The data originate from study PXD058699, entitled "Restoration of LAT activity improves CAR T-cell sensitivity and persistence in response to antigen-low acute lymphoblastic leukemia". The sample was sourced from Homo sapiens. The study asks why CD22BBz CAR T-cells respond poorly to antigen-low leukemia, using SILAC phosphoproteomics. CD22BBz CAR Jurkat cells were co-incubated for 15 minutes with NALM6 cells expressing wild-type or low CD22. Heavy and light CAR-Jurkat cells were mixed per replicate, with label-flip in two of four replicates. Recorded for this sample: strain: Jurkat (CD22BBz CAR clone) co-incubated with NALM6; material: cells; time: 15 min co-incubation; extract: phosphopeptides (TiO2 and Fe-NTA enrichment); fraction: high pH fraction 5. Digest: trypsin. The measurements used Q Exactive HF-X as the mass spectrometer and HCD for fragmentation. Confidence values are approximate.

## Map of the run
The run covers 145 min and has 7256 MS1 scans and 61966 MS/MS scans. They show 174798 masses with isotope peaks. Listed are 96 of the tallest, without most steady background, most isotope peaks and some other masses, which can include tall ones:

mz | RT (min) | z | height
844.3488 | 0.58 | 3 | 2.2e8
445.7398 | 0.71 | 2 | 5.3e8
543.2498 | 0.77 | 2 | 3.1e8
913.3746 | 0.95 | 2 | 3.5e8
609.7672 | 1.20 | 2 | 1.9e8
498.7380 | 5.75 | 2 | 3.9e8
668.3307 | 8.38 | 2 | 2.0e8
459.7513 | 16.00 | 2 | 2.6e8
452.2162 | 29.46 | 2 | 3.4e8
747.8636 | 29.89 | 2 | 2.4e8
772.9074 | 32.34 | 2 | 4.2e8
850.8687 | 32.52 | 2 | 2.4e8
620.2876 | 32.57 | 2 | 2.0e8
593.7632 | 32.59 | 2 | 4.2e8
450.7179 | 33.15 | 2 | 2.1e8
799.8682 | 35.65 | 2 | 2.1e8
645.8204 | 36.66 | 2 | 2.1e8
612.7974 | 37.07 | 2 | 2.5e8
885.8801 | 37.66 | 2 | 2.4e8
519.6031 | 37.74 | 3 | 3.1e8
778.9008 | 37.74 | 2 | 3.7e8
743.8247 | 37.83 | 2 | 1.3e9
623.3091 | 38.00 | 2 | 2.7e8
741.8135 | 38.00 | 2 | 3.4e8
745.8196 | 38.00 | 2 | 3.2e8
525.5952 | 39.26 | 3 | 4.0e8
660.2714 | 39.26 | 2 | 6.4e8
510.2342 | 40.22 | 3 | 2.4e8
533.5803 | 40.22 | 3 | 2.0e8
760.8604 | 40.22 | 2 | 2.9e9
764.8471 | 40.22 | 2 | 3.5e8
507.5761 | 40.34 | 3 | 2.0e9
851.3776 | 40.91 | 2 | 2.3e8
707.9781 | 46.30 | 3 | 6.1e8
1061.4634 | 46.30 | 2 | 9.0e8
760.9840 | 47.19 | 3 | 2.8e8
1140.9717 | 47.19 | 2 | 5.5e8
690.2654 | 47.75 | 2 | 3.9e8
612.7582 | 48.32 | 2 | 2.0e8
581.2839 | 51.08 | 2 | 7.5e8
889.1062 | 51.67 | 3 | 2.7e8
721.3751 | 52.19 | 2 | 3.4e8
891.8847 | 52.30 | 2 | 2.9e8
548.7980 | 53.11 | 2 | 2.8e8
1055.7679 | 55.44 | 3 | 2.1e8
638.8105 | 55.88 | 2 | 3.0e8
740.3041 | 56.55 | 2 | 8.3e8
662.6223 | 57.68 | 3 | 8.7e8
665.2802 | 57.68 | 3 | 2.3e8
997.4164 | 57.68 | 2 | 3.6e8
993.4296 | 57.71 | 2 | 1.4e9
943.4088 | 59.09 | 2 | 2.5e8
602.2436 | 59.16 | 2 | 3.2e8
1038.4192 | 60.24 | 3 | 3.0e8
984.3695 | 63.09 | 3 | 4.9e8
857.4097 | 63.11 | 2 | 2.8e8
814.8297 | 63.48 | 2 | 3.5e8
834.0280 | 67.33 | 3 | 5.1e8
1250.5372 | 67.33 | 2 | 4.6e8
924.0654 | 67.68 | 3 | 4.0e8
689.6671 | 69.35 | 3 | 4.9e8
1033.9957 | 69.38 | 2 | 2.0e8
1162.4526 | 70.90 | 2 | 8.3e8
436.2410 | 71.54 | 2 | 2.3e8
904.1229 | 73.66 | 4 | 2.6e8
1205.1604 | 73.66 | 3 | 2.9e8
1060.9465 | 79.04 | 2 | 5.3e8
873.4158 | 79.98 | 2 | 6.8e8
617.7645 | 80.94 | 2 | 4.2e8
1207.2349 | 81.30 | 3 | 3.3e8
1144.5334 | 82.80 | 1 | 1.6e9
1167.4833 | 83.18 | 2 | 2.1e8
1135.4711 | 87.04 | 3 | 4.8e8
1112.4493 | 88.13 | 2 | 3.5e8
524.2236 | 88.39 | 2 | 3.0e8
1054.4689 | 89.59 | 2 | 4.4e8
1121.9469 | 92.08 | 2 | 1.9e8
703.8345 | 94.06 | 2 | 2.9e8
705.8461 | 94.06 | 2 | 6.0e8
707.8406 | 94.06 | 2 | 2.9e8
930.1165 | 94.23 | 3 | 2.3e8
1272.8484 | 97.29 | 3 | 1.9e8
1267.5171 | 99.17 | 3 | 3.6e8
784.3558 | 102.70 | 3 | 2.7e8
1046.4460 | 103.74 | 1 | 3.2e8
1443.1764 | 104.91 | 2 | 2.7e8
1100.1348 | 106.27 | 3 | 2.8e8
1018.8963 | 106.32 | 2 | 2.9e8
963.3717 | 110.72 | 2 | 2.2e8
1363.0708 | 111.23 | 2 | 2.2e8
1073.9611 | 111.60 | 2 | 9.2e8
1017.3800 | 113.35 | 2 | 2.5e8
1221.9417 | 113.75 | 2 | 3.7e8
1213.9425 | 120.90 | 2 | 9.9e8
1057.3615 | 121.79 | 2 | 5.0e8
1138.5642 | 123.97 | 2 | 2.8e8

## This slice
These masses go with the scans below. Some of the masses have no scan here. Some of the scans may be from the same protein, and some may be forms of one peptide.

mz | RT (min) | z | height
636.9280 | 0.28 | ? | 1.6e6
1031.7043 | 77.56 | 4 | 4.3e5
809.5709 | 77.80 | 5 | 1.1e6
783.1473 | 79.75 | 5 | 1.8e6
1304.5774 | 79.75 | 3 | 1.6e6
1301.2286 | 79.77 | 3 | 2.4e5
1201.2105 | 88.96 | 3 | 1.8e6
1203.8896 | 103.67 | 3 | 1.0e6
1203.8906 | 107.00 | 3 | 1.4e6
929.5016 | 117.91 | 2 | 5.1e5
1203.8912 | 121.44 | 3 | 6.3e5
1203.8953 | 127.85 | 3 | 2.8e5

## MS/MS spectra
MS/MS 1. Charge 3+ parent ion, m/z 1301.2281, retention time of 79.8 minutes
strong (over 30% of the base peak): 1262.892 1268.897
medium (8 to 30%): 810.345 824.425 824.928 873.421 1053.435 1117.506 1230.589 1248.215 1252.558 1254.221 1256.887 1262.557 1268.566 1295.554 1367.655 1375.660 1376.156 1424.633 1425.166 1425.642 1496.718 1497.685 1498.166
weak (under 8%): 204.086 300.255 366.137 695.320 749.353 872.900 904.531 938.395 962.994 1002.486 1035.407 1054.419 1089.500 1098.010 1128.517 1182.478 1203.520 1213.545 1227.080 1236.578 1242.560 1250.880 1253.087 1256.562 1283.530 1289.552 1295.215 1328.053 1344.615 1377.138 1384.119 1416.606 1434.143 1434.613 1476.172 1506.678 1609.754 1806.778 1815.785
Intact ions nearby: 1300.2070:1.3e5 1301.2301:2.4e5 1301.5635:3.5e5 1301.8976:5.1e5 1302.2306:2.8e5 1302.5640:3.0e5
Explained peaks:
1002.486 y_8
1117.506 y_9
1230.589 y_10
1367.655 y_11
1496.718 y_12
1609.754 y_13
1098.010 y_18^2
695.320 b_6
810.345 b_7
938.395 b_9
1053.435 b_10
1182.478 b_11
1283.530 b_12
1806.778 b_31^2
1089.500 y_18-NH3^2
1376.156 y_23-H3PO4^2
1416.606 y_23-NH3^2
1497.685 y_26-H3PO4^2
1035.407 b_10-H2O
1328.053 b_23-NH3^2
1268.566 prec-H3PO4^3
1295.215 prec-H2O^3
1295.554 prec-NH3^3
1268.897 prec-H3PO4^3 iso1
Candidates:
#1 ELNSNHDGADETS(ph)EKEQQEAIEHIDEVQNEIDR [70%]
#2 ELNSNHDGADET(ph)SEKEQQEAIEHIDEVQNEIDR [20%]
Source protein: Isoform 2 of Protein SET (SET, Q01105-2)

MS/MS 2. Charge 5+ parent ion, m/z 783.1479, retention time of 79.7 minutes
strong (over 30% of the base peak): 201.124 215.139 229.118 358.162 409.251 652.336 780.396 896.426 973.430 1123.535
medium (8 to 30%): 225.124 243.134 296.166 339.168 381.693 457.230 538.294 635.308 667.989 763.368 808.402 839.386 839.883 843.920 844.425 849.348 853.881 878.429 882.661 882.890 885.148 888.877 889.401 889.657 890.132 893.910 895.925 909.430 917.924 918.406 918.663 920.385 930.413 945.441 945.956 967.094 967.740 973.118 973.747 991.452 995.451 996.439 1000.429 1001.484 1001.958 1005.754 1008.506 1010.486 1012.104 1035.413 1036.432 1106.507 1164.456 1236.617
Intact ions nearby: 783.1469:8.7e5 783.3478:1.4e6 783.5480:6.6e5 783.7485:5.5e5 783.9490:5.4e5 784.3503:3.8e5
Explained peaks:
296.166 y_2
409.251 y_3
538.294 y_4
652.336 y_5
780.396 y_6
1008.506 y_8
1123.535 y_9
1236.617 y_10
808.402 y_13^2
843.920 y_14^2
243.134 b_2
635.308 y_5-NH3
763.368 y_6-NH3
381.693 y_6-H2O^2
1106.507 y_9-NH3
225.124 b_2-H2O
339.168 b_3-H2O
849.348 b_8-H2O
920.385 b_9-H2O
1035.413 b_10-H2O
1164.456 b_11-H2O
215.139 a_2
201.124 internal ID-CO
229.118 internal ID
358.162 internal IDE
457.230 internal IDEV
844.425 y_14^2 iso1
Candidates:
#1 ELNSNHDGADETS(ph)EK(+4)EQQEAIEHIDEVQNEIDR(+6) [50%]
#2 ELNSNHDGADET(ph)SEK(+4)EQQEAIEHIDEVQNEIDR(+6) [20%]
#3 ELNS(ph)NHDGADETSEK(+4)EQQEAIEHIDEVQNEIDR(+6) [15%]
Source protein: Isoform 2 of Protein SET (SET, Q01105-2)

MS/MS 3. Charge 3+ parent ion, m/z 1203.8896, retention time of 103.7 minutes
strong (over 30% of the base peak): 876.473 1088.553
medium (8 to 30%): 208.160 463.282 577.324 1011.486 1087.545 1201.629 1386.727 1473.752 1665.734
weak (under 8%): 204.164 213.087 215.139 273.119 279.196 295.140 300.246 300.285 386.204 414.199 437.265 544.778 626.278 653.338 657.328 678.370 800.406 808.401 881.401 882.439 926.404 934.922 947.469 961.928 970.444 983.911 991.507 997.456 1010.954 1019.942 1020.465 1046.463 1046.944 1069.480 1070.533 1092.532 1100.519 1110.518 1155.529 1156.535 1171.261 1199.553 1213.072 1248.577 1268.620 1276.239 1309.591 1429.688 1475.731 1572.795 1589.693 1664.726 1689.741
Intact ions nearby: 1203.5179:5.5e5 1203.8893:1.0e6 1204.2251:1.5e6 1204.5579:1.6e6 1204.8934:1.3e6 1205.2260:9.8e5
Explained peaks:
208.160 y_2
279.196 y_3
463.282 y_5
577.324 y_6
678.370 y_7
876.473 y_9
991.507 y_10
1088.553 y_11
544.778 y_11^2
1201.629 y_12
1386.727 y_14
1473.752 y_15
1572.795 y_16
882.439 b_7
1011.486 b_8
1155.529 b_10
1268.620 b_11
926.404 b_16^2
983.911 b_17^2
1070.533 y_11-H2O
934.922 b_17-H3PO4^2
970.444 b_18-H3PO4^2
213.087 internal PD
215.139 internal TL
273.119 internal SGQ
386.204 internal SGQL
414.199 internal PTTN
626.278 internal PDPTTN
1156.535 b_10 iso1
Candidates:
#1 YTLENK(+4)EEGSLS(ph)DTEADAVSGQLPDPTTNPSAGK(+4) [55%]
#2 YTLENK(+4)EEGSLSDT(ph)EADAVSGQLPDPTTNPSAGK(+4) [40%]
Source protein: Leucine-rich repeat-containing protein 47 (LRRC47, Q8N1G4)

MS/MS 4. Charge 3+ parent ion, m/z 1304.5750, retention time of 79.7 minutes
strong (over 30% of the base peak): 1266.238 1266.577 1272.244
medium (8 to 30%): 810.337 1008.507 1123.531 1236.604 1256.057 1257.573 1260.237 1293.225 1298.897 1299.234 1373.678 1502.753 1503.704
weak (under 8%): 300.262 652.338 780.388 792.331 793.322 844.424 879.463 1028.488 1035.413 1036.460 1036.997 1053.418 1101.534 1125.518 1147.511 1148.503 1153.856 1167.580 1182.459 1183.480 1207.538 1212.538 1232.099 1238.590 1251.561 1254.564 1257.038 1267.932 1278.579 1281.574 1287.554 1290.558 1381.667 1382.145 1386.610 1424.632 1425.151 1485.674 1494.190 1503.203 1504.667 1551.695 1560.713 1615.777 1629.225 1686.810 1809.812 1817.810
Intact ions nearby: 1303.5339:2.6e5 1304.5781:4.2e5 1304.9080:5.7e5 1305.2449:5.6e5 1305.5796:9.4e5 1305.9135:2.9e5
Explained peaks:
652.338 y_5
780.388 y_6
879.463 y_7
1008.507 y_8
1123.531 y_9
1236.604 y_10
1373.678 y_11
1615.777 y_13
1686.810 y_14
1551.695 y_26^2
810.337 b_7
1053.418 b_10
1182.459 b_11
1485.674 y_12-NH3
792.331 b_7-H2O
793.322 b_7-NH3
1035.413 b_10-H2O
1298.897 prec-NH3^3
1299.234 prec-NH3^3 iso1
Candidates:
#1 ELNSNHDGADETS(ph)EK(+4)EQQEAIEHIDEVQNEIDR(+6) [55%]
#2 ELNSNHDGADET(ph)SEK(+4)EQQEAIEHIDEVQNEIDR(+6) [35%]
Source protein: Isoform 2 of Protein SET (SET, Q01105-2)

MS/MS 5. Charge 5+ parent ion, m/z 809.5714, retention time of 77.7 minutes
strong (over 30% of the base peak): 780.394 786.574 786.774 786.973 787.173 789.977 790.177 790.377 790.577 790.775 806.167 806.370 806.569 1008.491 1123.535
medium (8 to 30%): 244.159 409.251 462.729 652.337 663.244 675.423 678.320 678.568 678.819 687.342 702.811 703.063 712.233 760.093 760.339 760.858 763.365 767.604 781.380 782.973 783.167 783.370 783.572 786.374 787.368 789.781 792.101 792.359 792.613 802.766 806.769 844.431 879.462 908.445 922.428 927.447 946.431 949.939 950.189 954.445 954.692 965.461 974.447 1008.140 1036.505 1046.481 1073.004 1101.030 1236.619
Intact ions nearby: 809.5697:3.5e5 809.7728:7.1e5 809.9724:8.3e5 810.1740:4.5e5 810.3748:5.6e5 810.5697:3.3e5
Explained peaks:
409.251 y_3
652.337 y_5
780.394 y_6
879.462 y_7
1123.535 y_9
1236.619 y_10
687.342 y_11^2
908.445 y_15^2
1036.505 y_17^2
1101.030 y_18^2
965.461 y_24^3
1008.140 y_26^3
1046.481 y_27^3
974.447 b_25^3
763.365 y_6-NH3
244.159 b_2-H2O
462.729 b_8-H3PO4^2
789.977 prec-H3PO4^5
806.167 prec-NH3^5
790.177 prec-H3PO4^5 iso1
790.377 prec-H3PO4^5 iso2
790.577 prec-H3PO4^5 iso3
806.370 prec-NH3^5 iso1
806.569 prec-NH3^5 iso2
806.769 prec-NH3^5 iso3
Candidates:
#1 K(+4)ELNS(ph)NHDGADETSEK(+4)EQQEAIEHIDEVQNEIDR(+6) [80%]
Source protein: Isoform 2 of Protein SET (SET, Q01105-2), if the peptide is right

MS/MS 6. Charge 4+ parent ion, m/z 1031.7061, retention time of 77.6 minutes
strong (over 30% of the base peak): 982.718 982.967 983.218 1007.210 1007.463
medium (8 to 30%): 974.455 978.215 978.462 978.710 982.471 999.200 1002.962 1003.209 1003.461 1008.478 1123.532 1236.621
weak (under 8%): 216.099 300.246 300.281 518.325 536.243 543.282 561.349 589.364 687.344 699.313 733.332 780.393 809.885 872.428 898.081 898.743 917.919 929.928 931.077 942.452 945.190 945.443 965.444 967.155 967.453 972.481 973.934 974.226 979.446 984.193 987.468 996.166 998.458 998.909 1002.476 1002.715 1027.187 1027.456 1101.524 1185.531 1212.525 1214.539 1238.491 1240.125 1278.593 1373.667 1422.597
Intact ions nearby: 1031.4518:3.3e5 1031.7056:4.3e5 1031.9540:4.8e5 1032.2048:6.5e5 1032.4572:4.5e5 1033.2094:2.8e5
Explained peaks:
780.393 y_6
1123.532 y_9
1236.621 y_10
1373.667 y_11
687.344 y_11^2
972.481 y_16^2
1212.525 y_30^3
942.452 b_8
1185.531 b_11
982.471 b_9-NH3
699.313 b_13-H3PO4^2
1007.210 prec-H3PO4^4
1027.187 prec-H2O^4
1027.456 prec-NH3^4
1007.463 prec-H3PO4^4 iso1
Candidates:
#1 K(+4)ELNSNHDGADET(ph)S(ph)EK(+4)EQQEAIEHIDEVQNEIDR(+6) [70%]
#2 K(+4)ELNS(ph)NHDGADETS(ph)EK(+4)EQQEAIEHIDEVQNEIDR(+6) [10%]
Source protein: Isoform 2 of Protein SET (SET, Q01105-2), if the peptide is right

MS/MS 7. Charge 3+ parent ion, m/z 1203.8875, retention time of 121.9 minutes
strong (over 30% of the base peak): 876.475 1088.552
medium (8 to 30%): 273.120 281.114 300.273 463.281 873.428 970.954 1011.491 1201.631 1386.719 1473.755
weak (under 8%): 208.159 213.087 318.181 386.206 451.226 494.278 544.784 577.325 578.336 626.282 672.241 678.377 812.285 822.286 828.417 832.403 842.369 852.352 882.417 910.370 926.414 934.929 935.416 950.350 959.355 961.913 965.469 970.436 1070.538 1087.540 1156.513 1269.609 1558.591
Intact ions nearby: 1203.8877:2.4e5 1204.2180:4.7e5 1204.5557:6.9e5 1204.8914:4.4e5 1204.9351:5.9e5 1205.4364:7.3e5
Explained peaks:
208.159 y_2
463.281 y_5
577.325 y_6
678.377 y_7
876.475 y_9
1088.552 y_11
544.784 y_11^2
1201.631 y_12
1386.719 y_14
1473.755 y_15
1011.491 b_8
1070.538 y_11-H2O
934.929 b_17-H3PO4^2
970.436 b_18-H3PO4^2
213.087 internal PD
273.120 internal SGQ
386.206 internal SGQL
626.282 internal PDPTTN
Candidates:
#1 YTLENK(+4)EEGSLS(ph)DTEADAVSGQLPDPTTNPSAGK(+4) [35%]
#2 YTLENK(+4)EEGS(ph)LSDTEADAVSGQLPDPTTNPSAGK(+4) [35%]
#3 YTLENK(+4)EEGSLSDT(ph)EADAVSGQLPDPTTNPSAGK(+4) [15%]
Source protein: Leucine-rich repeat-containing protein 47 (LRRC47, Q8N1G4)

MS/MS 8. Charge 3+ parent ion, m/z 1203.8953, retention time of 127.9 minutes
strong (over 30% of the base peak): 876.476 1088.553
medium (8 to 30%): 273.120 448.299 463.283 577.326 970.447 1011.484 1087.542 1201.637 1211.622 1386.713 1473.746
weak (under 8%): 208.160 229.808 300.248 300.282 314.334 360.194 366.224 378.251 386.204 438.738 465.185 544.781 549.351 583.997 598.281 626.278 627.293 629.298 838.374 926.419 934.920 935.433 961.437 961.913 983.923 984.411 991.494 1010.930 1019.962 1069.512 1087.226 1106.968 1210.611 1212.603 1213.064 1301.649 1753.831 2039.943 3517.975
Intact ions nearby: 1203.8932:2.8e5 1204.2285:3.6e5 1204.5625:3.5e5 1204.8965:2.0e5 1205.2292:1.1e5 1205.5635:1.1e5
Explained peaks:
208.160 y_2
366.224 y_4
463.283 y_5
577.326 y_6
876.476 y_9
438.738 y_9^2
991.494 y_10
1088.553 y_11
544.781 y_11^2
1201.637 y_12
1386.713 y_14
1473.746 y_15
1011.484 b_8
983.923 b_17^2
360.194 b_3-H2O
1753.831 b_16-H3PO4
934.920 b_17-H3PO4^2
970.447 b_18-H3PO4^2
1010.930 b_18-NH3^2
1019.962 b_19-H3PO4^2
273.120 internal SGQ
386.204 internal SGQL
598.281 internal PTTNPS
626.278 internal PDPTTN
Candidates:
#1 YTLENK(+4)EEGSLS(ph)DTEADAVSGQLPDPTTNPSAGK(+4) [35%]
#2 YTLENK(+4)EEGS(ph)LSDTEADAVSGQLPDPTTNPSAGK(+4) [35%]
#3 YTLENK(+4)EEGSLSDT(ph)EADAVSGQLPDPTTNPSAGK(+4) [15%]
Source protein: Leucine-rich repeat-containing protein 47 (LRRC47, Q8N1G4)

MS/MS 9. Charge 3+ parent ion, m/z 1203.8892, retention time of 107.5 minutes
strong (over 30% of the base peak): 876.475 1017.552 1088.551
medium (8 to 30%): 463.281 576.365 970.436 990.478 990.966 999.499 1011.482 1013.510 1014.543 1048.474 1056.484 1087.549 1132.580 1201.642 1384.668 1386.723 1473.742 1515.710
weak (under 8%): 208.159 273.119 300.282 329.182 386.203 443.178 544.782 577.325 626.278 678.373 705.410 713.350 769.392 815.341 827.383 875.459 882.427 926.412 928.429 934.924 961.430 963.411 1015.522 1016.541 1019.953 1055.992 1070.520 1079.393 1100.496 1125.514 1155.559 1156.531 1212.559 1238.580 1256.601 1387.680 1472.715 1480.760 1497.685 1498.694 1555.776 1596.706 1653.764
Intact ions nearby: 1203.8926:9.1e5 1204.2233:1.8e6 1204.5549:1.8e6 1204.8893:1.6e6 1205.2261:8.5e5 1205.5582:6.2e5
Explained peaks:
208.159 y_2
463.281 y_5
577.325 y_6
678.373 y_7
876.475 y_9
1088.551 y_11
544.782 y_11^2
1201.642 y_12
1386.723 y_14
1473.742 y_15
1011.482 b_8
1155.559 b_10
926.412 b_16^2
1555.776 y_16-NH3
934.924 b_17-H3PO4^2
970.436 b_18-H3PO4^2
1212.559 b_23-H3PO4^2
273.119 internal SGQ
386.203 internal SGQL
626.278 internal PDPTTN
Candidates:
#1 YTLENK(+4)EEGSLS(ph)DTEADAVSGQLPDPTTNPSAGK(+4) [55%]
#2 YTLENK(+4)EEGSLSDT(ph)EADAVSGQLPDPTTNPSAGK(+4) [20%]
#3 YTLENK(+4)EEGS(ph)LSDTEADAVSGQLPDPTTNPSAGK(+4) [10%]
Source protein: Leucine-rich repeat-containing protein 47 (LRRC47, Q8N1G4)

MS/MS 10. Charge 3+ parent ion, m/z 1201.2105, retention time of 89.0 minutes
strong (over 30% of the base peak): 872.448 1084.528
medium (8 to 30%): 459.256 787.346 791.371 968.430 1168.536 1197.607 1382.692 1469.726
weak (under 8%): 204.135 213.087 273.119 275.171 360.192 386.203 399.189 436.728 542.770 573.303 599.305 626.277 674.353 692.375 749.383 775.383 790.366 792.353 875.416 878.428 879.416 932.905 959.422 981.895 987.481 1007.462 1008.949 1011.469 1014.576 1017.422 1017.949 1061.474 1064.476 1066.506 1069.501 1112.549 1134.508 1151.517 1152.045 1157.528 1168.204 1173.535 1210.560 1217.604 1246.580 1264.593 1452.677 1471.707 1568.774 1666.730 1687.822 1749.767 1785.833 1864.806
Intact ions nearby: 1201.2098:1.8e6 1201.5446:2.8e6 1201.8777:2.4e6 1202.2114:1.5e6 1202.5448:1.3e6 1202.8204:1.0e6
Explained peaks:
204.135 y_2
275.171 y_3
459.256 y_5
573.303 y_6
674.353 y_7
775.383 y_8
872.448 y_9
436.728 y_9^2
987.481 y_10
1084.528 y_11
542.770 y_11^2
1197.607 y_12
599.305 y_12^2
1382.692 y_14
1469.726 y_15
1568.774 y_16
749.383 b_6
878.428 b_7
1007.462 b_8
1064.476 b_9
1151.517 b_10
1264.593 b_11
981.895 b_17^2
1017.422 b_18^2
1066.506 y_11-H2O
1452.677 y_15-NH3
360.192 b_3-H2O
1134.508 b_10-NH3
1246.580 b_11-H2O
1749.767 b_16-H3PO4
1864.806 b_17-H3PO4
932.905 b_17-H3PO4^2
968.430 b_18-H3PO4^2
1017.949 b_19-H3PO4^2
1061.474 b_20-H3PO4^2
1210.560 b_23-H3PO4^2
1168.536 prec-H3PO4^3
213.087 internal PD
273.119 internal SGQ
386.203 internal SGQL
626.277 internal PDPTTN
Candidates:
#1 YTLENKEEGSLS(ph)DTEADAVSGQLPDPTTNPSAGK [55%]
#2 YTLENKEEGSLSDT(ph)EADAVSGQLPDPTTNPSAGK [40%]
Source protein: Leucine-rich repeat-containing protein 47 (LRRC47, Q8N1G4)

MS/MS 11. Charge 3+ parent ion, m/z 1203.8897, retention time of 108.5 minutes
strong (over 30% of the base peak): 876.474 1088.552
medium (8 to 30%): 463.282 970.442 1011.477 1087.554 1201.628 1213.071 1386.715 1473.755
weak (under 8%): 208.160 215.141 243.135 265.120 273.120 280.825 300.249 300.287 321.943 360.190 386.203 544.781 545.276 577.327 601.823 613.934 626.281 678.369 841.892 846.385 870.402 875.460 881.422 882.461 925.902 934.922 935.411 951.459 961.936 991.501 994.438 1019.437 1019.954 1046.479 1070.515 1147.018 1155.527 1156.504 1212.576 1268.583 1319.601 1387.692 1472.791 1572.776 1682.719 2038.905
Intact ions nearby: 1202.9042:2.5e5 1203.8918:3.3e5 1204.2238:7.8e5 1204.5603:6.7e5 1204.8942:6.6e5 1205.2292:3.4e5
Explained peaks:
208.160 y_2
463.282 y_5
577.327 y_6
678.369 y_7
876.474 y_9
991.501 y_10
1088.552 y_11
544.781 y_11^2
1201.628 y_12
1386.715 y_14
1473.755 y_15
265.120 b_2
882.461 b_7
1011.477 b_8
1155.527 b_10
1019.437 b_18^2
360.190 b_3-H2O
841.892 b_15-H3PO4^2
934.922 b_17-H3PO4^2
970.442 b_18-H3PO4^2
1212.576 b_23-H3PO4^2
215.141 internal TL
243.135 internal LE
273.120 internal SGQ
386.203 internal SGQL
626.281 internal PDPTTN
1213.071 b_23-H3PO4^2 iso1
Candidates:
#1 YTLENK(+4)EEGSLS(ph)DTEADAVSGQLPDPTTNPSAGK(+4) [40%]
#2 YTLENK(+4)EEGS(ph)LSDTEADAVSGQLPDPTTNPSAGK(+4) [40%]
#3 YTLENK(+4)EEGSLSDT(ph)EADAVSGQLPDPTTNPSAGK(+4) [15%]
Source protein: Leucine-rich repeat-containing protein 47 (LRRC47, Q8N1G4)

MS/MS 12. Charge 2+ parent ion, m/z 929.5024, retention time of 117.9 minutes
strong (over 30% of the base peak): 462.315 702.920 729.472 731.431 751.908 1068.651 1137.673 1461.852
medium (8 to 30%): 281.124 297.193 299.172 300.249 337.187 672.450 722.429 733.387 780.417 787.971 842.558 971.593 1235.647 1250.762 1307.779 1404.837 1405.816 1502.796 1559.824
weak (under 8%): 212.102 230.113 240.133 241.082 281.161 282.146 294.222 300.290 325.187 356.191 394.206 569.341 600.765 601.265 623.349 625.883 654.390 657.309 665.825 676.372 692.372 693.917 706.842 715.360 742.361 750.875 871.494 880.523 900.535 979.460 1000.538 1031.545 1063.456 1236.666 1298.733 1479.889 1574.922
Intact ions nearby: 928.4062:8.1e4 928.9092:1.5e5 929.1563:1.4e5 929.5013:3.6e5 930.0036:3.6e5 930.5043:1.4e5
Explained peaks:
294.222 y_2
462.315 y_4
672.450 y_6
729.472 y_7
842.558 y_8
971.593 y_9
1068.651 y_10
1235.647 y_11
1502.796 y_14
751.908 y_14^2
1559.824 y_15
780.417 y_15^2
299.172 b_3
356.191 b_4
623.349 b_7
1137.673 y_11-H3PO4
569.341 y_11-H3PO4^2
1250.762 y_12-H3PO4
625.883 y_12-H3PO4^2
1307.779 y_13-H3PO4
654.390 y_13-H3PO4^2
1404.837 y_14-H3PO4
702.920 y_14-H3PO4^2
1461.852 y_15-H3PO4
731.431 y_15-H3PO4^2
1574.922 y_16-H3PO4
787.971 y_16-H3PO4^2
281.161 b_3-H2O
282.146 b_3-NH3
692.372 b_8-H3PO4
1031.545 b_11-H3PO4
880.523 prec-H3PO4^2
212.102 internal GPG
325.187 internal LGPG
Candidates:
#1 NALGPGLS(ph)PELGPLPALR(+6) [99%]
Source protein: Leucine-rich repeat-containing protein 47 (LRRC47, Q8N1G4)

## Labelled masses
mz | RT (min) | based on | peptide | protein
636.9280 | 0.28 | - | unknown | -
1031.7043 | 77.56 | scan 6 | K(+4)ELNSNHDGADET(ph)S(ph)EK(+4)EQQEAIEHIDEVQNEIDR(+6) (uncertain) | SET, if the peptide is right
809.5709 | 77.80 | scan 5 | K(+4)ELNS(ph)NHDGADETSEK(+4)EQQEAIEHIDEVQNEIDR(+6) (uncertain) | SET, if the peptide is right
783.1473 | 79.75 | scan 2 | ELNSNHDGADETS(ph)EK(+4)EQQEAIEHIDEVQNEIDR(+6) (site uncertain) | SET
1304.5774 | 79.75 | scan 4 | ELNSNHDGADETS(ph)EK(+4)EQQEAIEHIDEVQNEIDR(+6) (site uncertain) | SET
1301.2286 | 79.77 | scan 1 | ELNSNHDGADETS(ph)EKEQQEAIEHIDEVQNEIDR (site uncertain) | SET
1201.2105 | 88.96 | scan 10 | YTLENKEEGSLS(ph)DTEADAVSGQLPDPTTNPSAGK (site uncertain) | LRRC47
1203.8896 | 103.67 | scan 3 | YTLENK(+4)EEGSLS(ph)DTEADAVSGQLPDPTTNPSAGK(+4) (site uncertain) | LRRC47
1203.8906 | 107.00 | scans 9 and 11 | YTLENK(+4)EEGSLS(ph)DTEADAVSGQLPDPTTNPSAGK(+4) (site uncertain) | LRRC47
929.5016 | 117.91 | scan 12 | NALGPGLS(ph)PELGPLPALR(+6) | LRRC47
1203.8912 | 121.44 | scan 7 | YTLENK(+4)EEGSLS(ph)DTEADAVSGQLPDPTTNPSAGK(+4) (site uncertain) | LRRC47
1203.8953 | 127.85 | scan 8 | YTLENK(+4)EEGSLS(ph)DTEADAVSGQLPDPTTNPSAGK(+4) (site uncertain) | LRRC47

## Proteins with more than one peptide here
- Scans 3, 7, 8, 9, 10, 11 and 12: 2 peptides of Leucine-rich repeat-containing protein 47 (LRRC47, Q8N1G4). These scans cover residues 85-102 and 509-542 of its 583 residues.